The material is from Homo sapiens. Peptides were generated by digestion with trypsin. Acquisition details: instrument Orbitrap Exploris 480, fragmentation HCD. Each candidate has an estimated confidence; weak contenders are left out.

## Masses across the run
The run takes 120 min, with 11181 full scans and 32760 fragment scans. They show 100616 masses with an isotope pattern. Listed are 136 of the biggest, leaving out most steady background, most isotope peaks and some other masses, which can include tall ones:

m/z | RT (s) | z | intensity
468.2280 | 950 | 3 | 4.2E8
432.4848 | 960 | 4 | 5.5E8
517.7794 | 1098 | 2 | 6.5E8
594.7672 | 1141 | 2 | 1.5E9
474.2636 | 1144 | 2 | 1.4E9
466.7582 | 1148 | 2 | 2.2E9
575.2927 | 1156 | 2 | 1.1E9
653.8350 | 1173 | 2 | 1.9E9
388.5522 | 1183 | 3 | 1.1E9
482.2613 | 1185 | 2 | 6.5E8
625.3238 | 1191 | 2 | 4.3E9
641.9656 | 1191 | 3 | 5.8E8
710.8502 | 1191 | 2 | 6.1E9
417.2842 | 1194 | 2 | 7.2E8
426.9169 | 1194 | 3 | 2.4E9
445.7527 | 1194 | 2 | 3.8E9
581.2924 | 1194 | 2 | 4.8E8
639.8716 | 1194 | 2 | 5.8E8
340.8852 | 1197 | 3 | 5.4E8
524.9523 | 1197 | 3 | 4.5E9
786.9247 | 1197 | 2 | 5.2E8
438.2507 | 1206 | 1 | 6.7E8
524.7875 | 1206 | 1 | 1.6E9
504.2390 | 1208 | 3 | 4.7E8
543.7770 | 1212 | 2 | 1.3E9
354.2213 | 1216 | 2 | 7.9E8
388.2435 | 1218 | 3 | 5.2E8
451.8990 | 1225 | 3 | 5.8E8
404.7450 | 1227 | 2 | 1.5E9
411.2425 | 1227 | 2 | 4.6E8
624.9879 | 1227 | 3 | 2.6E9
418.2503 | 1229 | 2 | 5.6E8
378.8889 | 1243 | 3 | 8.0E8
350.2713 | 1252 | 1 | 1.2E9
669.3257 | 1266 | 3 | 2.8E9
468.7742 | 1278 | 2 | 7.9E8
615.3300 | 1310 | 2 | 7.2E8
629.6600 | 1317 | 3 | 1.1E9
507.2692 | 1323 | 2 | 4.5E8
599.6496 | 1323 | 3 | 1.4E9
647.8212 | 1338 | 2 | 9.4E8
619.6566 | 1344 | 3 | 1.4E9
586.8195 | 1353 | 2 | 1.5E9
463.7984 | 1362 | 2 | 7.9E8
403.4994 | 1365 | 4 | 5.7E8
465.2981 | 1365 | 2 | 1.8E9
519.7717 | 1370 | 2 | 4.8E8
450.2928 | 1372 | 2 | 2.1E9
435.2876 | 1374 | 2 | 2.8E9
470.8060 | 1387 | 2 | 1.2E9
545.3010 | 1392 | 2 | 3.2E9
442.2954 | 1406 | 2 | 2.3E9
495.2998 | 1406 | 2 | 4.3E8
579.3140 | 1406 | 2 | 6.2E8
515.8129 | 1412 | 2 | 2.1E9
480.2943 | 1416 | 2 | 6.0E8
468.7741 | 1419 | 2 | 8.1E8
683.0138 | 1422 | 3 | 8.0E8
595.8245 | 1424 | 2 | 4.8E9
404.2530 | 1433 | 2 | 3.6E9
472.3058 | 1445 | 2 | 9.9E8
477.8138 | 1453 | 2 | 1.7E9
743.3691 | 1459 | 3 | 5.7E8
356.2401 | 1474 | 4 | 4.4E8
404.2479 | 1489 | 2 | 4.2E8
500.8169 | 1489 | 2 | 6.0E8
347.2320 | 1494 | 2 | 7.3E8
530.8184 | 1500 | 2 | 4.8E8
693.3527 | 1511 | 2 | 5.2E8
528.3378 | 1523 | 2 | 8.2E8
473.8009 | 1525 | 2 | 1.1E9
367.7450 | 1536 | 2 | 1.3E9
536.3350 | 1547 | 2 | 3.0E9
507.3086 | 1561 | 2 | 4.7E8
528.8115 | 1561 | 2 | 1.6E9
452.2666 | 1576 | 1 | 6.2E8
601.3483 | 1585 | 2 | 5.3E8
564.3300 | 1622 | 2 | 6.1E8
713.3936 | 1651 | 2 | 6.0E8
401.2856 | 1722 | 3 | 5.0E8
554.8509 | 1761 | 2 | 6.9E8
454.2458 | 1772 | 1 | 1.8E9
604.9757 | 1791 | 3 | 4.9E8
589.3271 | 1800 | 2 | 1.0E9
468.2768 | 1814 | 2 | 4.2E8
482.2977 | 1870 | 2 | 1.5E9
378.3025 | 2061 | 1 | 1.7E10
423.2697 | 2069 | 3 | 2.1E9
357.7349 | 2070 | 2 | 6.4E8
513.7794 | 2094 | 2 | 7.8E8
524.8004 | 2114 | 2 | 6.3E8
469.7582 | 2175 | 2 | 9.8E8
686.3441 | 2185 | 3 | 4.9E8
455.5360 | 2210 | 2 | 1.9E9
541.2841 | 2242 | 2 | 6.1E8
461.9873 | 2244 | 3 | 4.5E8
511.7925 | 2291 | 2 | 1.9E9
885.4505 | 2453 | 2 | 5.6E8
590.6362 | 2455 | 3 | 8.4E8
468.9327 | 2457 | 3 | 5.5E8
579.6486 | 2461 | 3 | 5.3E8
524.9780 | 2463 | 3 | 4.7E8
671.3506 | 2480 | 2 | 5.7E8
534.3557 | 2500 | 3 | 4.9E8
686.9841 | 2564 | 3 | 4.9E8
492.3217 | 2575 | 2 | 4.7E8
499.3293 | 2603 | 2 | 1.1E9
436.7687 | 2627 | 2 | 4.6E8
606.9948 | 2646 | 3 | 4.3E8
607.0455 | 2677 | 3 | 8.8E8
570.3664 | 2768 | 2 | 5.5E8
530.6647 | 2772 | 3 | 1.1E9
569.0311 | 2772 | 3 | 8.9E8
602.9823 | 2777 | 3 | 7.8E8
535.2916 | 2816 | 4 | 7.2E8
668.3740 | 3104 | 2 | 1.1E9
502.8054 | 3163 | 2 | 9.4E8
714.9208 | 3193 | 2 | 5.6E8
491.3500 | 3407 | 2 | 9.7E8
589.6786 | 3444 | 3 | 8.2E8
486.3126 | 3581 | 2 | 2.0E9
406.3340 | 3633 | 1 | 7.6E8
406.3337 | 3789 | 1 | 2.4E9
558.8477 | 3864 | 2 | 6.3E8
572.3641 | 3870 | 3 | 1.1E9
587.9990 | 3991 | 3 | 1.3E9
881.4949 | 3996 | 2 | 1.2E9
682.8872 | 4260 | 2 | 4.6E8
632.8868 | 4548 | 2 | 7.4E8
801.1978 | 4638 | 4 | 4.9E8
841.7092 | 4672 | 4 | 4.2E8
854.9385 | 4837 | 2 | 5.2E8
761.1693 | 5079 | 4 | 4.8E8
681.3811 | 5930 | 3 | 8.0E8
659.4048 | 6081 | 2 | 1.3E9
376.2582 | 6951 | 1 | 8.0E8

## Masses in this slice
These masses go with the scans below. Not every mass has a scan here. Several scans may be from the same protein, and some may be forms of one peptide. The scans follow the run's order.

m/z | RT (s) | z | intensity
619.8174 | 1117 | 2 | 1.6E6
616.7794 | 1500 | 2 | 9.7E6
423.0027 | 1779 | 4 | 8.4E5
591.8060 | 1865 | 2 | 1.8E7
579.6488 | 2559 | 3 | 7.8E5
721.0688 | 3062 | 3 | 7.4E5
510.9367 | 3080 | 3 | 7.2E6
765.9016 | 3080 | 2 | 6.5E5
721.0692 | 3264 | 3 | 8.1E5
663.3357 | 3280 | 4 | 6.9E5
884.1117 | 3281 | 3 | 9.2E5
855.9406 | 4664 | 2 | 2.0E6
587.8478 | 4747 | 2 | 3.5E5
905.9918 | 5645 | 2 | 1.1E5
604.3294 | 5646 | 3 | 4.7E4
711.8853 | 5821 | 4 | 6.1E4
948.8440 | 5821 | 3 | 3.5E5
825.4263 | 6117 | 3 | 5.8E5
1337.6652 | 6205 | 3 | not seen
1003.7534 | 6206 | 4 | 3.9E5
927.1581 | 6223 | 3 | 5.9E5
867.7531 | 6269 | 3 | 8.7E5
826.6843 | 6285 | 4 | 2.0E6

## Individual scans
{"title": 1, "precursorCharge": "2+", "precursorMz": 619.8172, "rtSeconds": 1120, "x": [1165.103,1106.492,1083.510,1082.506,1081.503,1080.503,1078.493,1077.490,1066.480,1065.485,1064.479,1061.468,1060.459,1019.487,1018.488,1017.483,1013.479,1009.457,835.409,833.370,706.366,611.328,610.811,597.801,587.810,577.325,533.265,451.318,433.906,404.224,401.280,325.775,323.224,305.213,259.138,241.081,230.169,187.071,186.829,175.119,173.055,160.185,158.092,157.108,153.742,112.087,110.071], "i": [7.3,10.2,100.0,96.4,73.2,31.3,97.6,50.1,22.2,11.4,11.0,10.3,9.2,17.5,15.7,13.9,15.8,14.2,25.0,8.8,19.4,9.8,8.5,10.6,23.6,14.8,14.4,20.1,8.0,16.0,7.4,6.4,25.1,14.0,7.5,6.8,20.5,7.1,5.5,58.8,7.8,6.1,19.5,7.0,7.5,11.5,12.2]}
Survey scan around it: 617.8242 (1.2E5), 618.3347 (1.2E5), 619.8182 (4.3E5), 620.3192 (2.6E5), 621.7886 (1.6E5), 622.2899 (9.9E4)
Assignment: [+304.2071]-TGNEEQTR (confidence 98%)
Fragment ions: 112.087: immonium R-NH3, 157.108: y1-H2O, 158.092: y1-NH3, 175.119: y1, 259.138: y2-NH3, 305.213: tag ion, 404.224: y3, 533.265: y4, 577.325: b3, 610.811: prec-H2O²⁺, 706.366: b4, 833.370: y7, 835.409: b5

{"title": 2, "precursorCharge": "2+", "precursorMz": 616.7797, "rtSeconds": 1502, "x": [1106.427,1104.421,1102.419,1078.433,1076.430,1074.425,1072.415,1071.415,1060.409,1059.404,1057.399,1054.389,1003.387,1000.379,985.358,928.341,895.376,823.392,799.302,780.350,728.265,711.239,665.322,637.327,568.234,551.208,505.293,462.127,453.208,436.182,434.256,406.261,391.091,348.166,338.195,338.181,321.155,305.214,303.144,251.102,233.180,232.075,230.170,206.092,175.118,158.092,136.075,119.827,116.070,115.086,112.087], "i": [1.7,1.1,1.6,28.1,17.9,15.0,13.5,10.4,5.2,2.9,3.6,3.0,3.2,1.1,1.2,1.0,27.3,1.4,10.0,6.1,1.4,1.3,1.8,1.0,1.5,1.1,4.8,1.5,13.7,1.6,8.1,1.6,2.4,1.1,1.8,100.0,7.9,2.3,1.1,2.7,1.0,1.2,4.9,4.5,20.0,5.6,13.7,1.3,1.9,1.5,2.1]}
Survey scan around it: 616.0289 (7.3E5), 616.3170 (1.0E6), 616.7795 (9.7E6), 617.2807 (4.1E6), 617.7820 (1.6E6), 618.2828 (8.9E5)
Assignment: [+304.2071]-EAC[+57.0215]DDYR (confidence 99%)
Fragment ions: 112.087: immonium R-NH3, 136.075: immonium Y, 158.092: y1-NH3, 175.118: y1, 232.075: internal AC[+57.0215], 305.214: tag ion, 321.155: y2-NH3, 338.181: y2, 391.091: internal C[+57.0215]DD, 406.261: a1, 434.256: b1, 436.182: y3-NH3, 453.208: y3, 462.127: internal AC[+57.0215]DD, 505.293: b2, 551.208: y4-NH3, 568.234: y4, 637.327: a3, 665.322: b3, 711.239: y5-NH3, 728.265: y5, 780.350: b4, 799.302: y6, 895.376: b5

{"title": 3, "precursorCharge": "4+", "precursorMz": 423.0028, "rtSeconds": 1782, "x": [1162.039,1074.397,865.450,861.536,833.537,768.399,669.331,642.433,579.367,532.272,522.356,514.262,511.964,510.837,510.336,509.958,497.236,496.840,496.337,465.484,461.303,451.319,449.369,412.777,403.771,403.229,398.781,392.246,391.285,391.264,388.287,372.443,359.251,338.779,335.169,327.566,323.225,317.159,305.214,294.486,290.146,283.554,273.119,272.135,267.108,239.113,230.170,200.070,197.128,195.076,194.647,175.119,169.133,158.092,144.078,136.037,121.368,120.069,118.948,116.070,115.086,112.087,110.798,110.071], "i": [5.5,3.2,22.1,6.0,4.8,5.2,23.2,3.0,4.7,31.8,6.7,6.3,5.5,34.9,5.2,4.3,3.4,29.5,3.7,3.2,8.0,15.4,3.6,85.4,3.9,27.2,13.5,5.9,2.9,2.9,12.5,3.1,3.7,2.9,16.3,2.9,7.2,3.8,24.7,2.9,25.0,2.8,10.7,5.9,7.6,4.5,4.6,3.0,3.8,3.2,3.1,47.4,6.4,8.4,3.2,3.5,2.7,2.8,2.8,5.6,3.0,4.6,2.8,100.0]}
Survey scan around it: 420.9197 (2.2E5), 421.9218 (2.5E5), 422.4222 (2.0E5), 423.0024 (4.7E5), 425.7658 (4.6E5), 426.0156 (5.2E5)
Assignment: [+304.2071]-SK[+304.2071]PVHELN[+0.9840]R (confidence 99%)
Fragment ions: 110.071: immonium H, 112.087: immonium R-NH3, 158.092: y1-NH3, 169.133: internal PV-CO, 175.119: y1, 197.128: internal PV, 239.113: internal HE-CO, 267.108: internal HE, 272.135: y2-H2O, 273.119: y2-NH3, 290.146: y2, 305.214: tag ion, 335.169: y5²⁺, 392.246: b1, 403.229: y3, 403.771: b2-H2O²⁺, 412.777: b2²⁺, 461.303: b3²⁺, 510.837: b4²⁺, 514.262: y4-H2O, 532.272: y4, 579.367: b5²⁺, 669.331: y5, 768.399: y6, 865.450: y7

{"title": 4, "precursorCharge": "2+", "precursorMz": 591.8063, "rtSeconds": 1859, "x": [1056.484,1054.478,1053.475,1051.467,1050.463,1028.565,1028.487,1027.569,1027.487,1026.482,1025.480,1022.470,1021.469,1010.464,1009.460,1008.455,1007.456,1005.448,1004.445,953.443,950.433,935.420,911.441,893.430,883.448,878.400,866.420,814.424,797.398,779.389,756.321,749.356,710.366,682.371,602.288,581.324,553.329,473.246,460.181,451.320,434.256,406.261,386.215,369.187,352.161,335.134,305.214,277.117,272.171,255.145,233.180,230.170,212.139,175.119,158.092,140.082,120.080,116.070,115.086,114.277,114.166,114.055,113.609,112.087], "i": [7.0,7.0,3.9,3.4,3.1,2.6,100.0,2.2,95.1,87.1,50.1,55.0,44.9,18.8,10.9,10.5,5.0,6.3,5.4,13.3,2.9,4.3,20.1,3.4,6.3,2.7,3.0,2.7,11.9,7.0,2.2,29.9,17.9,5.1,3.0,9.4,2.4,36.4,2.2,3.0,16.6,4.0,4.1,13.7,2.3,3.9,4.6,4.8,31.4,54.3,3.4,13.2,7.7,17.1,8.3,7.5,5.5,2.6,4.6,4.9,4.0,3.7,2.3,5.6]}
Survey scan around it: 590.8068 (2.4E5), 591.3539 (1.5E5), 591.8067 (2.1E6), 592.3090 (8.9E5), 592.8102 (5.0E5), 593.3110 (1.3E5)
Assignment: [+304.2071]-EFESNPR (confidence 99%)
Fragment ions: 112.087: immonium R-NH3, 120.080: immonium F, 158.092: y1-NH3, 175.119: y1, 255.145: y2-NH3, 272.171: y2, 305.214: tag ion, 369.187: y3-NH3, 386.215: y3, 406.261: a1, 434.256: b1, 473.246: y4, 553.329: a2, 581.324: b2, 602.288: y5, 682.371: a3, 710.366: b3, 749.356: y6, 779.389: b4-H2O, 797.398: b4, 883.448: a5, 893.430: b5-H2O, 911.441: b5

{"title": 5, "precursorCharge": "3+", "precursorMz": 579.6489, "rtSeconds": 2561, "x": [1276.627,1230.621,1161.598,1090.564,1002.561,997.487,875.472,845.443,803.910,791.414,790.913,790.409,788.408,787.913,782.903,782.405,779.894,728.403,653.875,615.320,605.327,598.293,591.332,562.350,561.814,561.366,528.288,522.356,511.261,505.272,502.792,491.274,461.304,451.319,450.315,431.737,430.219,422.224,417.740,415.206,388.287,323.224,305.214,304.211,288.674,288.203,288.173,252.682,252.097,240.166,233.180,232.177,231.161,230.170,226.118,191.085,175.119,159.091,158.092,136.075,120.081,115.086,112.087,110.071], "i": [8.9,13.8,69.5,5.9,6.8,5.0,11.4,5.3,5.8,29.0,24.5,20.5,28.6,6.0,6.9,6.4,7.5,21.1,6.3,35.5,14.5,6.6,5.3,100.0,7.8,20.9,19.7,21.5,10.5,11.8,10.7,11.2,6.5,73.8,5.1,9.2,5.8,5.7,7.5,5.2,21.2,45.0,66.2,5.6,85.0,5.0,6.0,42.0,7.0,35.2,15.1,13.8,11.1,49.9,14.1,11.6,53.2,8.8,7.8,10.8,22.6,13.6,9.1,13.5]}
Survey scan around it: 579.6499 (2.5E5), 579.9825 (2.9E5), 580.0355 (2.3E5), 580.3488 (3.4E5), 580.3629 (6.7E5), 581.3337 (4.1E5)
Assignment: [+304.2071]-RN[+0.9840]ANTFISPQQR (confidence 99%)
Fragment ions: 112.087: immonium R-NH3, 120.081: immonium F, 158.092: y1-NH3, 175.119: y1, 231.161: b1²⁺, 288.674: b2²⁺, 305.214: tag ion, 431.737: b5²⁺, 505.272: b6²⁺, 511.261: y4-NH3, 528.288: y4, 561.814: b7²⁺, 598.293: y5-NH3, 605.327: b8²⁺, 615.320: y5, 728.403: y6, 845.443: b5-NH3, 875.472: y7, 1090.564: y9, 1161.598: y10, 1276.627: y11

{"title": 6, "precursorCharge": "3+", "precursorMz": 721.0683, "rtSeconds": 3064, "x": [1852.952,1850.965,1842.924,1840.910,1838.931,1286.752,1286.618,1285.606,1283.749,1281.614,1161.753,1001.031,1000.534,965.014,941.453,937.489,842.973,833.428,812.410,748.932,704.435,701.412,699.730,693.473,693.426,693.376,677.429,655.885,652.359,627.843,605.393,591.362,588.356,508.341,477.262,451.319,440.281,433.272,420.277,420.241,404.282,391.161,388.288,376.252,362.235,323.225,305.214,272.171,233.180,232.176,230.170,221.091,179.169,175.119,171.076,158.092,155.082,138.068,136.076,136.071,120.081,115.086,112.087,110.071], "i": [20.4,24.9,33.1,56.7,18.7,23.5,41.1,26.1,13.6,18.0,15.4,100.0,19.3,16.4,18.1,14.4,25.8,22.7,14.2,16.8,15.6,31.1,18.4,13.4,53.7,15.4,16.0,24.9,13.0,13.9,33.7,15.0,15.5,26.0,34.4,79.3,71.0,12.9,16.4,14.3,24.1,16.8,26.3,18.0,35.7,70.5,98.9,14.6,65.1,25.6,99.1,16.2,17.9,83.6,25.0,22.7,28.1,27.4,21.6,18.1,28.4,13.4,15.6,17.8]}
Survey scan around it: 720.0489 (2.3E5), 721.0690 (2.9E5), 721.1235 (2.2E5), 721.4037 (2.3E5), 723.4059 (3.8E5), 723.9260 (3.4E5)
Assignment: [+304.2071]-GDSTFESK[+304.2071]SYK[+304.2071] (confidence 99%)
Fragment ions: 120.081: immonium F, 136.076: immonium Y, 305.214: tag ion, 362.235: b1, 451.319: y1, 477.262: b2, 701.412: y3, 748.932: y7²⁺, 812.410: b5, 842.973: y9²⁺, 941.453: b6

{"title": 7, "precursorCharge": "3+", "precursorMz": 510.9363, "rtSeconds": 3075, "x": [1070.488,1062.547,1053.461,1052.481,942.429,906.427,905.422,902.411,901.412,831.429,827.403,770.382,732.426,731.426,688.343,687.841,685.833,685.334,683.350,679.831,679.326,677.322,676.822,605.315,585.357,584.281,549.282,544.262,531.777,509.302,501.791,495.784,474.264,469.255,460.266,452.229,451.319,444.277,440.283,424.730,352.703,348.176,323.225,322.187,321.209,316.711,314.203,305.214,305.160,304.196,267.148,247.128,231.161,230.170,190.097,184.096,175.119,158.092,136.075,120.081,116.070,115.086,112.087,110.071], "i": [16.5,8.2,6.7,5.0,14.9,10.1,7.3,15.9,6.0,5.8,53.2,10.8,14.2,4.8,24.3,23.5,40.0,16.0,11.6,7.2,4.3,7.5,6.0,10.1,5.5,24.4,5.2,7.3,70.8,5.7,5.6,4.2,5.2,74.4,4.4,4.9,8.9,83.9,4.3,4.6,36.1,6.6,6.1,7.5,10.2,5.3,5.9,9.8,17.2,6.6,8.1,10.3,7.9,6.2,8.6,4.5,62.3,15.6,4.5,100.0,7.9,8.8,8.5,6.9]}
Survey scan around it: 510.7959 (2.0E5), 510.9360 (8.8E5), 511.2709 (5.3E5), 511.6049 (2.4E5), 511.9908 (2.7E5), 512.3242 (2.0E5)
Assignment: [+304.2071]-RQDGSVDFFR (confidence 99%)
Fragment ions: 112.087: immonium R-NH3, 120.081: immonium F, 158.092: y1-NH3, 175.119: y1, 231.161: b1²⁺, 305.160: y2-NH3, 305.214: tag ion, 322.187: y2, 352.703: b3²⁺, 424.730: b5²⁺, 452.229: y3-NH3, 469.255: y3, 474.264: b6²⁺, 531.777: b7²⁺, 584.281: y4, 605.315: b8²⁺, 683.350: y5, 770.382: y6, 827.403: y7, 831.429: b5-NH3, 942.429: y8, 1052.481: y9-H2O, 1053.461: y9-NH3, 1062.547: b7, 1070.488: y9

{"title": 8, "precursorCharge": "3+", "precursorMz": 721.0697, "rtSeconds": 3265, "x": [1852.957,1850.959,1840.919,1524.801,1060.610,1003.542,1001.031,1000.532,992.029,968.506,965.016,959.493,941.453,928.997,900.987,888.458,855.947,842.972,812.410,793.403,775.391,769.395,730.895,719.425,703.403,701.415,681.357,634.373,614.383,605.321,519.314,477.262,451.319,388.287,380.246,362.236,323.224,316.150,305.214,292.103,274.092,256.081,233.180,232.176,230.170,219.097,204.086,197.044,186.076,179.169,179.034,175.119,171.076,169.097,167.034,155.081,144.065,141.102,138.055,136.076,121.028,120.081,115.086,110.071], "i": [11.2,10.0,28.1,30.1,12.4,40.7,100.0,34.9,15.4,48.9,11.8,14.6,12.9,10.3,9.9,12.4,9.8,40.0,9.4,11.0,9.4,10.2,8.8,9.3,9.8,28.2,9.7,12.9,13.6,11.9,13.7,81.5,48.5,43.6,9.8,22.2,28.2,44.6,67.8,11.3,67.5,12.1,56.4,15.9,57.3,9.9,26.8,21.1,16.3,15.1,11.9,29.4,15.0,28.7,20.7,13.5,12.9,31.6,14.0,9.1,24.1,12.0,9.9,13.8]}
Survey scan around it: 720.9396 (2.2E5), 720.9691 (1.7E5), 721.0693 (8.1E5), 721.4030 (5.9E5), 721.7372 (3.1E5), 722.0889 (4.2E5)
The same precursor as scan 6, but 3 min later. The peaks in common include scan 6's b1, b2, b5, b6, y1, y3 and y9²⁺.
Assignment: [+304.2071]-GDSTFESK[+304.2071]SYK[+304.2071] (confidence 99%)
Fragment ions: 120.081: immonium F, 136.076: immonium Y, 305.214: tag ion, 362.236: b1, 451.319: y1, 477.262: b2, 614.383: y2, 701.415: y3, 730.895: b8²⁺, 812.410: b5, 842.972: y9²⁺, 855.947: b10²⁺, 941.453: b6

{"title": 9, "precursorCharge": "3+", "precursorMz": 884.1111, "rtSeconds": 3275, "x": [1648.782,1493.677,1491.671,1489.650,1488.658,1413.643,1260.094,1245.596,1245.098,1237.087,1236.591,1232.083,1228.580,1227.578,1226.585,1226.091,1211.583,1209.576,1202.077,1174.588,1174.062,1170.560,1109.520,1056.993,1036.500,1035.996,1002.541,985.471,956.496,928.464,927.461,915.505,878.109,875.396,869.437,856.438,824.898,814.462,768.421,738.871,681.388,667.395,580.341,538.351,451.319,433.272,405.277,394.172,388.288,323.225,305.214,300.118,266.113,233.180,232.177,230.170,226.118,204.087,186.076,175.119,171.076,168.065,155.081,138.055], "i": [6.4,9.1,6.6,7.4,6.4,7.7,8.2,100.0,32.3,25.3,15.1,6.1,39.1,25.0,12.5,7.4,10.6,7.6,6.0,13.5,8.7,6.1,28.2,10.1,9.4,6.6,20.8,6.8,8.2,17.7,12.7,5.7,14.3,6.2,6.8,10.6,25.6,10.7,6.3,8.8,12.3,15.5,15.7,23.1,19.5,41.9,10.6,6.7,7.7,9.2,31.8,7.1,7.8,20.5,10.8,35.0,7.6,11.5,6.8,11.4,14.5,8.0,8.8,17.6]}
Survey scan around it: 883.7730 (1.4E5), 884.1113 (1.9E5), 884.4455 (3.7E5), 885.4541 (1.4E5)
Assignment: [+304.2071]-QFTSSTSYNRGDSTFESK[+304.2071] (confidence 99%)
Fragment ions: 305.214: tag ion, 405.277: a1, 433.272: b1, 451.319: y1, 538.351: y2, 580.341: b2, 667.395: y3, 681.388: b3, 738.871: b10²⁺, 768.421: b4, 814.462: y4, 824.898: b12²⁺, 878.109: prec-H2O³⁺, 915.505: y5, 956.496: b6, 985.471: y15²⁺, 1002.541: y6, 1035.996: y16²⁺, 1036.500: y16²⁺ iso1, 1056.993: b16²⁺, 1174.588: y8, 1648.782: b12

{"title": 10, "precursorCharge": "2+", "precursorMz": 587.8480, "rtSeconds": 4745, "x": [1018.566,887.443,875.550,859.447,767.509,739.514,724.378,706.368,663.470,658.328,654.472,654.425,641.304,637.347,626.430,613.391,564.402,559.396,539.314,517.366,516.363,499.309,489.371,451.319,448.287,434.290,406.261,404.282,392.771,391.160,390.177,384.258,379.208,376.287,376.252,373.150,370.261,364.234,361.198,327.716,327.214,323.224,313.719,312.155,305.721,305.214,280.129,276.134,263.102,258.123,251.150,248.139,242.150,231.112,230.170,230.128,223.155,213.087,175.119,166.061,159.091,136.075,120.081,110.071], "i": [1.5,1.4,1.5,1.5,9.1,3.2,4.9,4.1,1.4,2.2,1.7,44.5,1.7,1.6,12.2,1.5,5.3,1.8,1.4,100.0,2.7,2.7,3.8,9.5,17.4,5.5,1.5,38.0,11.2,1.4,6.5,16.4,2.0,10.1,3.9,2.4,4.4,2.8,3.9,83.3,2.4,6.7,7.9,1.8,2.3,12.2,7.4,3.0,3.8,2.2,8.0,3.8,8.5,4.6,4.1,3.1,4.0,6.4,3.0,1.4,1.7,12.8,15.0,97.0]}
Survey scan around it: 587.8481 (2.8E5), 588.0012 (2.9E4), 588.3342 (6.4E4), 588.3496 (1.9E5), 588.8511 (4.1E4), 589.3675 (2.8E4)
Assignment: [+304.2071]-VIHLQFN (confidence 90%)
Fragment ions: 110.071: immonium H, 120.081: immonium F, 223.155: internal IH-CO, 242.150: internal LQ, 248.139: internal QF-CO, 251.150: internal IH, 263.102: y2-NH3, 276.134: internal QF, 280.129: y2, 305.214: tag ion, 364.234: internal IHL, 376.287: a1, 379.208: internal HLQ, 384.258: b4²⁺, 390.177: y3-H2O, 391.160: y3-NH3, 404.282: b1, 448.287: b5²⁺, 489.371: a2, 517.366: b2, 626.430: a3, 641.304: y5-NH3, 654.425: b3, 658.328: y5, 739.514: a4, 767.509: b4

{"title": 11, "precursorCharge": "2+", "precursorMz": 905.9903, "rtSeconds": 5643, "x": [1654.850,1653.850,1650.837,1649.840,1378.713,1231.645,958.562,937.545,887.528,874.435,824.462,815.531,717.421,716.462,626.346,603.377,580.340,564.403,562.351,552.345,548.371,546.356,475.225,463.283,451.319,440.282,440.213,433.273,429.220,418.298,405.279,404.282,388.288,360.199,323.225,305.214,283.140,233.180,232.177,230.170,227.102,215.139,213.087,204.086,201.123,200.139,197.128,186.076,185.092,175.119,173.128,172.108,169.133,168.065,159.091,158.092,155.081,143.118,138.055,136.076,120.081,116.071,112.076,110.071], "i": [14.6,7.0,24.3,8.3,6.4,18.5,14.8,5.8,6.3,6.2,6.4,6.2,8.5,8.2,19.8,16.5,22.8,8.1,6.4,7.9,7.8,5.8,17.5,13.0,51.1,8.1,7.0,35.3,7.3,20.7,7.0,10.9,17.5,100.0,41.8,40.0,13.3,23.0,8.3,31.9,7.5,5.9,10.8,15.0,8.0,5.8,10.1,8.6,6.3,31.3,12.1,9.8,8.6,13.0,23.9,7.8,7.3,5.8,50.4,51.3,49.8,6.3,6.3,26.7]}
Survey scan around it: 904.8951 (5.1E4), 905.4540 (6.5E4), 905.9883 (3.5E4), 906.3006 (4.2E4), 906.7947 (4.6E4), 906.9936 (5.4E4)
Assignment: [+304.2071]-QFPFLASIQN[+0.9840]QGR (confidence 98%)
Fragment ions: 120.081: immonium F, 158.092: y1-NH3, 175.119: y1, 305.214: tag ion, 360.199: y3, 405.279: a1, 433.273: b1, 475.225: y4, 552.345: a2, 580.340: b2, 824.462: b4, 874.435: y8, 937.545: b5, 1231.645: y11, 1378.713: y12

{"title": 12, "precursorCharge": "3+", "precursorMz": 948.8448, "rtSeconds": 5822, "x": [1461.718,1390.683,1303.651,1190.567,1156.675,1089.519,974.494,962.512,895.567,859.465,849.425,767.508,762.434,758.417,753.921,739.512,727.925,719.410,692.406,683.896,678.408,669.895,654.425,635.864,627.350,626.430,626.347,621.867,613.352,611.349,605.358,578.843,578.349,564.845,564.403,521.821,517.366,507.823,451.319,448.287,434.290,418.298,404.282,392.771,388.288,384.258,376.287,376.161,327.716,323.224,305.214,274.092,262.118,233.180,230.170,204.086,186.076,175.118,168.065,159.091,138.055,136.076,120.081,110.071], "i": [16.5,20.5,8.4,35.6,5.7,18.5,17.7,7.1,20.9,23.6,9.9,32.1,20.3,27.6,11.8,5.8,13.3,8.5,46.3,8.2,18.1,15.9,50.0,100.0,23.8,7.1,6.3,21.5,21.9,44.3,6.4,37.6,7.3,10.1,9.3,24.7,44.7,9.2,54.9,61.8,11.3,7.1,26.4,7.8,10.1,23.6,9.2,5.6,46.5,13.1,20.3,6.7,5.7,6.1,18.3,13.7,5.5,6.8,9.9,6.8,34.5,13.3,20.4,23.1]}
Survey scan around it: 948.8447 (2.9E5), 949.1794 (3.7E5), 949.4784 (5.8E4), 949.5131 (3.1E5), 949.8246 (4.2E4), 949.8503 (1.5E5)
Compared with scan 10, the neutral mass is about 1669.83 Da heavier. Shared peaks include scan 10's b1, b2, b3, b4, b4²⁺ and b5²⁺.
Assignment: [+304.2071]-VIHLQFNNIASITDDTFC[+57.0215]K[+304.2071] (confidence 99%)
Fragment ions: 110.071: immonium H, 120.081: immonium F, 262.118: internal FN, 305.214: tag ion, 327.716: b3²⁺, 376.161: internal FNN, 376.287: a1, 384.258: b4²⁺, 404.282: b1, 434.290: y1-NH3, 448.287: b5²⁺, 451.319: y1, 517.366: b2, 521.821: b6²⁺, 578.843: b7²⁺, 611.349: y2, 626.430: a3, 627.350: b8-NH3²⁺, 635.864: b8²⁺, 654.425: b3, 683.896: b9-NH3²⁺, 692.406: b9²⁺, 719.410: b10-NH3²⁺, 727.925: b10²⁺, 739.512: a4, 758.417: y3, 762.434: b11-H2O²⁺, 767.508: b4, 859.465: y4, 895.567: b5, 974.494: y5, 1089.519: y6, 1156.675: b7, 1190.567: y7, 1303.651: y8, 1390.683: y9, 1461.718: y10

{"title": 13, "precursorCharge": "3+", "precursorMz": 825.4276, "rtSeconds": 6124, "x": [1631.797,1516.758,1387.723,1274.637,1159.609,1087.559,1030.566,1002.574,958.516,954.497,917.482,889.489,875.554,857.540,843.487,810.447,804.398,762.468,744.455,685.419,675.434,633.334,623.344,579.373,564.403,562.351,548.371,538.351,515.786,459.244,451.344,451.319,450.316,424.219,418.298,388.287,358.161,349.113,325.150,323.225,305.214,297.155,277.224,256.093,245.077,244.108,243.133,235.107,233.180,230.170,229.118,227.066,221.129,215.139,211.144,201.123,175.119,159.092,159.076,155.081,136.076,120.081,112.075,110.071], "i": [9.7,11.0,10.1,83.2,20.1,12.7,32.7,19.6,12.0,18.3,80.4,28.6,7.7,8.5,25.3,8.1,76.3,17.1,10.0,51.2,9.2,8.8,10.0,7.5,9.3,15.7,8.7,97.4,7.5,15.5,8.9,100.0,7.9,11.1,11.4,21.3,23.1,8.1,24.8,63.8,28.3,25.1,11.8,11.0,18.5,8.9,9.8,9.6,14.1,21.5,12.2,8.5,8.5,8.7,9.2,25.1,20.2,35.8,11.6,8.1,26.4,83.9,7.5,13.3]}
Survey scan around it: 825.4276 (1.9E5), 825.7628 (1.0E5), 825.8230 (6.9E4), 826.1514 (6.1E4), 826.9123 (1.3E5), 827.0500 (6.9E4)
Assignment: RLDFTGNLIEDIEDGTFSK[+304.2071] (confidence 99%)
Fragment ions: 120.081: immonium F, 159.076: internal TG, 201.123: internal LD-CO, 215.139: internal IE-CO, 227.066: internal ED-H2O, 229.118: internal LD, 235.107: internal FS, 243.133: internal IE, 245.077: internal ED, 305.214: tag ion, 358.161: internal IED, 451.319: y1, 459.244: b8²⁺, 515.786: b9²⁺, 538.351: y2, 633.334: b5, 685.419: y3, 804.398: b7, 843.487: y5, 889.489: a8, 917.482: b8, 958.516: y6, 1002.574: a9, 1030.566: b9, 1087.559: y7, 1159.609: b10, 1274.637: b11, 1387.723: b12, 1516.758: b13, 1631.797: b14

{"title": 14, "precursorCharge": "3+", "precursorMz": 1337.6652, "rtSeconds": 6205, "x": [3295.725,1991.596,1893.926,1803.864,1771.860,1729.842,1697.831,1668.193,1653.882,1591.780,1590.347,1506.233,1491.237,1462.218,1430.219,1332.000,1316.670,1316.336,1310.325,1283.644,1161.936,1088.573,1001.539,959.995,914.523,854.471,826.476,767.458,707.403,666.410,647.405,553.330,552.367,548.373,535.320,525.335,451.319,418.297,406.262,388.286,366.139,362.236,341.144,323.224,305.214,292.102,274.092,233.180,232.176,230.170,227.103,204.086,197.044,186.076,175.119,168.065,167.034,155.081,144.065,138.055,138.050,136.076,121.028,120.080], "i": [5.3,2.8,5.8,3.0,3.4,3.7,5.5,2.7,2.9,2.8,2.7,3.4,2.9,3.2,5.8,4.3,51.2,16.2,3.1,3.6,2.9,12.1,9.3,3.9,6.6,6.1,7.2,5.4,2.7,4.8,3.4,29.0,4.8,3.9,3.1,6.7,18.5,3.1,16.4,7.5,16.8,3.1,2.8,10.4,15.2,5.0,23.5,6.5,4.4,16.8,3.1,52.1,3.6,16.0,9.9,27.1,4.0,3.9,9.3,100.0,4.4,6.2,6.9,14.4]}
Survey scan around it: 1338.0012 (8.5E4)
Assignment: [+304.2071]-TFPGFFSPM[+15.9949]LGEFVSETESRGSESGIFTNTK[+304.2071] (confidence 90%)
Fragment ions: 120.080: immonium F, 305.214: tag ion, 406.262: b1, 451.319: y1, 525.335: a2, 535.320: b2-H2O, 552.367: y2, 553.330: b2, 666.410: y3, 707.403: b4, 767.458: y4, 826.476: a5, 854.471: b5, 914.523: y5, 1001.539: b6, 1088.573: b7, 1316.336: prec-CH4SO³⁺, 1316.670: prec-CH4SO³⁺ iso1, 1332.000: prec-NH3³⁺, 1430.219: y24-CH4SO²⁺, 1462.218: y24²⁺, 1697.831: y29-CH4SO²⁺, 1729.842: y29²⁺

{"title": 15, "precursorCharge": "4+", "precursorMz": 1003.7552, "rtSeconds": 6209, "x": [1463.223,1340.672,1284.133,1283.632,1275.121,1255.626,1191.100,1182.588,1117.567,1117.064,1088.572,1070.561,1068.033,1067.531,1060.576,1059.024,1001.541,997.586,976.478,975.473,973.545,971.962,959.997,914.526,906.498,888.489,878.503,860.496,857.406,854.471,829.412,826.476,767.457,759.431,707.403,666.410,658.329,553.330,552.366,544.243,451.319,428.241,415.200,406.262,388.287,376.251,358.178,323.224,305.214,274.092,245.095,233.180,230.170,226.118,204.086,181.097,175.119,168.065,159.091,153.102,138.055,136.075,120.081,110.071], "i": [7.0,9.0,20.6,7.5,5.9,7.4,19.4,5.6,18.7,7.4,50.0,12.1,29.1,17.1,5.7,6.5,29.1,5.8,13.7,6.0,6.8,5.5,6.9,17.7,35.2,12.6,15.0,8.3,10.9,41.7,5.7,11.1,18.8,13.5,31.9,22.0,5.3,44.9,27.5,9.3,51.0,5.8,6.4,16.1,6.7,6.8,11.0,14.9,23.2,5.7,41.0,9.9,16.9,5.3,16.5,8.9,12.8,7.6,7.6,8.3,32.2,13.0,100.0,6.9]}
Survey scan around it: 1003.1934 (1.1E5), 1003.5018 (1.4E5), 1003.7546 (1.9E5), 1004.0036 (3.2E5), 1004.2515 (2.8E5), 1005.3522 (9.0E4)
Assignment: [+304.2071]-TFPGFFSPM[+15.9949]LGEFVSETESRGSESGIFTNTK[+304.2071] via the M+1 peak (confidence 60%); alternatively [+304.2071]-TFPGFFSP[+15.9949]MLGEFVSETESRGSESGIFTNTK[+304.2071] via the M+1 peak (confidence 35%)
Fragment ions under the best match: 120.081: immonium F, 245.095: internal PM[+15.9949], 305.214: tag ion, 358.178: internal PM[+15.9949]L, 406.262: b1, 415.200: internal PM[+15.9949]LG, 451.319: y1, 544.243: internal PM[+15.9949]LGE, 552.366: y2, 553.330: b2, 666.410: y3, 707.403: b4, 767.457: y4, 826.476: a5, 854.471: b5, 914.526: y5, 973.545: a6, 1001.541: b6, 1059.024: y17-NH3²⁺, 1060.576: a7, 1067.531: y17²⁺, 1068.033: y17²⁺ iso1, 1070.561: b7-H2O, 1088.572: b7, 1117.064: y18²⁺, 1117.567: y18²⁺ iso1, 1275.121: b20-H2O²⁺, 1283.632: y21²⁺, 1284.133: b20²⁺

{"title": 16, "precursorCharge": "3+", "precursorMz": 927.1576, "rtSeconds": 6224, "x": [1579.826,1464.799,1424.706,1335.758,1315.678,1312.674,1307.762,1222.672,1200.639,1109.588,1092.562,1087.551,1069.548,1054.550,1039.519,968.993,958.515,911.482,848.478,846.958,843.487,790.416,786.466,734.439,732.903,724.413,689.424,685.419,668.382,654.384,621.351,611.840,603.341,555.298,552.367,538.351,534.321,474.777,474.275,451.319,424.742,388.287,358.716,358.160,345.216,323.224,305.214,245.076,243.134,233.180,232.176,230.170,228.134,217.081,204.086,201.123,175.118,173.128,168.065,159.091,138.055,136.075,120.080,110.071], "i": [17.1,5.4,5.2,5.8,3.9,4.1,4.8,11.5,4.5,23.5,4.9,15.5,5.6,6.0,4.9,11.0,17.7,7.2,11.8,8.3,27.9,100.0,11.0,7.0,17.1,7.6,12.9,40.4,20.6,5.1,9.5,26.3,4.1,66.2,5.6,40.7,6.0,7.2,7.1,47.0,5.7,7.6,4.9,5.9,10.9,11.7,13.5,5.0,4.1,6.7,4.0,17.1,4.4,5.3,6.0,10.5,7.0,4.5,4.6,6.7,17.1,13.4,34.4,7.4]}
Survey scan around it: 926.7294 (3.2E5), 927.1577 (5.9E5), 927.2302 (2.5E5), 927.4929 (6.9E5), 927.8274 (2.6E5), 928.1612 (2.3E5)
Relative to scan 13, this peptide measures about 305.19 Da heavier. The peaks in common include scan 13's y1, y2, y3, y5, y6 and y7. Shifted by that mass, divided by the ion's charge: that scan's b7 to 1109.588, b8 to 1222.672, b8²⁺ to 611.840, b9 to 1335.758, b9²⁺ to 668.382.
Assignment: [+304.2071]-RLDFTGN[+0.9840]LIEDIEDGTFSK[+304.2071] (confidence 95%)
Fragment ions: 120.080: immonium F, 217.081: internal ED-CO, 243.134: internal IE, 245.076: internal ED, 305.214: tag ion, 345.216: b3²⁺, 358.160: internal IED, 451.319: y1, 538.351: y2, 555.298: b7²⁺, 611.840: b8²⁺, 668.382: b9²⁺, 685.419: y3, 689.424: b3, 732.903: b10²⁺, 786.466: y4, 790.416: b11²⁺, 843.487: y5, 846.958: b12²⁺, 911.482: b13²⁺, 958.515: y6, 968.993: b14²⁺, 1039.519: b16-NH3²⁺, 1069.548: y7-H2O, 1087.551: y7, 1092.562: b7-NH3, 1109.588: b7, 1200.639: y8, 1222.672: b8, 1307.762: a9, 1315.678: y9, 1335.758: b9, 1464.799: b10, 1579.826: b11

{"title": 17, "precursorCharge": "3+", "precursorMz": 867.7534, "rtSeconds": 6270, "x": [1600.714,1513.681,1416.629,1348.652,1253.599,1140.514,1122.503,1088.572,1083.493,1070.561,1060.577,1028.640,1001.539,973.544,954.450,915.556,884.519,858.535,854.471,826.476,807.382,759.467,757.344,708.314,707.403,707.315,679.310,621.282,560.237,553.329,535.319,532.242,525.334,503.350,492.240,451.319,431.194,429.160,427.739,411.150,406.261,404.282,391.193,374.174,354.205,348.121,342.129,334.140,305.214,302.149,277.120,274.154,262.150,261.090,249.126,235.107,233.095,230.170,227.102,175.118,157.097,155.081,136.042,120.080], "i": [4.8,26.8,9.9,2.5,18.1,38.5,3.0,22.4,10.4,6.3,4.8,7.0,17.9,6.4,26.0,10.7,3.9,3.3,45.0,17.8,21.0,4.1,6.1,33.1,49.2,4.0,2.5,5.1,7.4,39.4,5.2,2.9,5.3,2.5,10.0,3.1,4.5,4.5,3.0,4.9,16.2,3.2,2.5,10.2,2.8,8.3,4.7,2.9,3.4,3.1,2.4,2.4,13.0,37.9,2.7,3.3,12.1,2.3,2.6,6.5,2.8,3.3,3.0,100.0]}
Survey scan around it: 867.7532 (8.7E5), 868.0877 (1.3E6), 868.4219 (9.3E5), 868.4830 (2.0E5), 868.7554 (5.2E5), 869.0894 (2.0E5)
Against scan 14, this peptide measures about 1409.74 Da lighter. Shared peaks include that scan's b1, b2, b4, b5, b6 and b7. Moved by the same mass, divided by the ion's charge: scan 14's y24²⁺ to 757.344 (y13²⁺ here).
Assignment: [+304.2071]-TFPGFFSPM[+31.9898]LGEFVSETESR (confidence 90%)
Fragment ions: 120.080: immonium F, 155.081: internal PG, 175.118: y1, 233.095: internal PM[+31.9898]-CO, 235.107: internal FS, 249.126: internal M[+31.9898]L-CO, 261.090: internal PM[+31.9898], 262.150: y2, 277.120: internal M[+31.9898]L, 302.149: internal FPG, 305.214: tag ion, 334.140: internal M[+31.9898]LG, 348.121: internal SPM[+31.9898], 374.174: internal PM[+31.9898]L, 391.193: y3, 406.261: b1, 431.194: internal PM[+31.9898]LG, 492.240: y4, 525.334: a2, 535.319: b2-H2O, 553.329: b2, 560.237: internal PM[+31.9898]LGE, 621.282: y5, 707.403: b4, 708.314: y6, 757.344: y13²⁺, 807.382: y7, 826.476: a5, 854.471: b5, 954.450: y8, 973.544: a6, 1001.539: b6, 1060.577: a7, 1070.561: b7-H2O, 1083.493: y9, 1088.572: b7, 1122.503: y10-H2O, 1140.514: y10, 1253.599: y11, 1348.652: b9, 1416.629: y12, 1513.681: y13, 1600.714: y14

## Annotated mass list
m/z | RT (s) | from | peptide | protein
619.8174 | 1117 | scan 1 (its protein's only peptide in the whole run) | [+304.2071]-TGNEEQTR | NIF3L1 (rests on one peptide)
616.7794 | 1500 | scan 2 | [+304.2071]-EAC[+57.0215]DDYR | MGP
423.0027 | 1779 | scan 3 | [+304.2071]-SK[+304.2071]PVHELN[+0.9840]R | MGP
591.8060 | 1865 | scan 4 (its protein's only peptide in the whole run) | [+304.2071]-EFESNPR | ITGA8 (rests on one peptide)
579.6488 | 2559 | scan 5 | [+304.2071]-RN[+0.9840]ANTFISPQQR | MGP
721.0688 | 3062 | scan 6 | [+304.2071]-GDSTFESK[+304.2071]SYK[+304.2071] | FGA
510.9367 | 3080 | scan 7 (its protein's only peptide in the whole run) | [+304.2071]-RQDGSVDFFR | FCN3 (rests on one peptide)
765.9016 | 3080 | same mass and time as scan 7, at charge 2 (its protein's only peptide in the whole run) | [+304.2071]-RQDGSVDFFR | FCN3 (rests on one peptide)
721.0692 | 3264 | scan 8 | [+304.2071]-GDSTFESK[+304.2071]SYK[+304.2071] | FGA
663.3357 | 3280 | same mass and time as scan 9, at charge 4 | [+304.2071]-QFTSSTSYNRGDSTFESK[+304.2071] | FGA
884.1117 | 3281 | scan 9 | [+304.2071]-QFTSSTSYNRGDSTFESK[+304.2071] | FGA
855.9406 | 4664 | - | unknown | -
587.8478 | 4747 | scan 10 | [+304.2071]-VIHLQFN | OGN
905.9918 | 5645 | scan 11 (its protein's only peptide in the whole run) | [+304.2071]-QFPFLASIQN[+0.9840]QGR | AZU1 (rests on one peptide)
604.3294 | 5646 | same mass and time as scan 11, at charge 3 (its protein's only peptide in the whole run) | [+304.2071]-QFPFLASIQN[+0.9840]QGR | AZU1 (rests on one peptide)
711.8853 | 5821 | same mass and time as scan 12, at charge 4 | [+304.2071]-VIHLQFNNIASITDDTFC[+57.0215]K[+304.2071] | OGN
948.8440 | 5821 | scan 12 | [+304.2071]-VIHLQFNNIASITDDTFC[+57.0215]K[+304.2071] | OGN
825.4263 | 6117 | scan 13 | RLDFTGNLIEDIEDGTFSK[+304.2071] | OGN
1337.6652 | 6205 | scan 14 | [+304.2071]-TFPGFFSPM[+15.9949]LGEFVSETESRGSESGIFTNTK[+304.2071] | FGA
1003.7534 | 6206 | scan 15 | [+304.2071]-TFPGFFSPM[+15.9949]LGEFVSETESRGSESGIFTNTK[+304.2071] via the M+1 peak (site uncertain) | FGA
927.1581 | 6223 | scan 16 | [+304.2071]-RLDFTGN[+0.9840]LIEDIEDGTFSK[+304.2071] | OGN
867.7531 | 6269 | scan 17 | [+304.2071]-TFPGFFSPM[+31.9898]LGEFVSETESR | FGA
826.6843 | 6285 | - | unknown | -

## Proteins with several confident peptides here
- Scans 2, 3 and 5: 3 peptides of Matrix Gla protein (MGP, P08493). These scans cover residues 38-49 and 62-77 of its 103 residues.
- Scans 6, 8, 9, 14, 15 and 17: 4 peptides of Fibrinogen alpha chain (FGA, P02671). These scans cover residues 528-558 and 582-602 of its 866 residues.
- Scans 10, 12, 13 and 16: 3 peptides of Mimecan (OGN, P20774). These scans cover residues 147-165 and 238-256 of its 298 residues.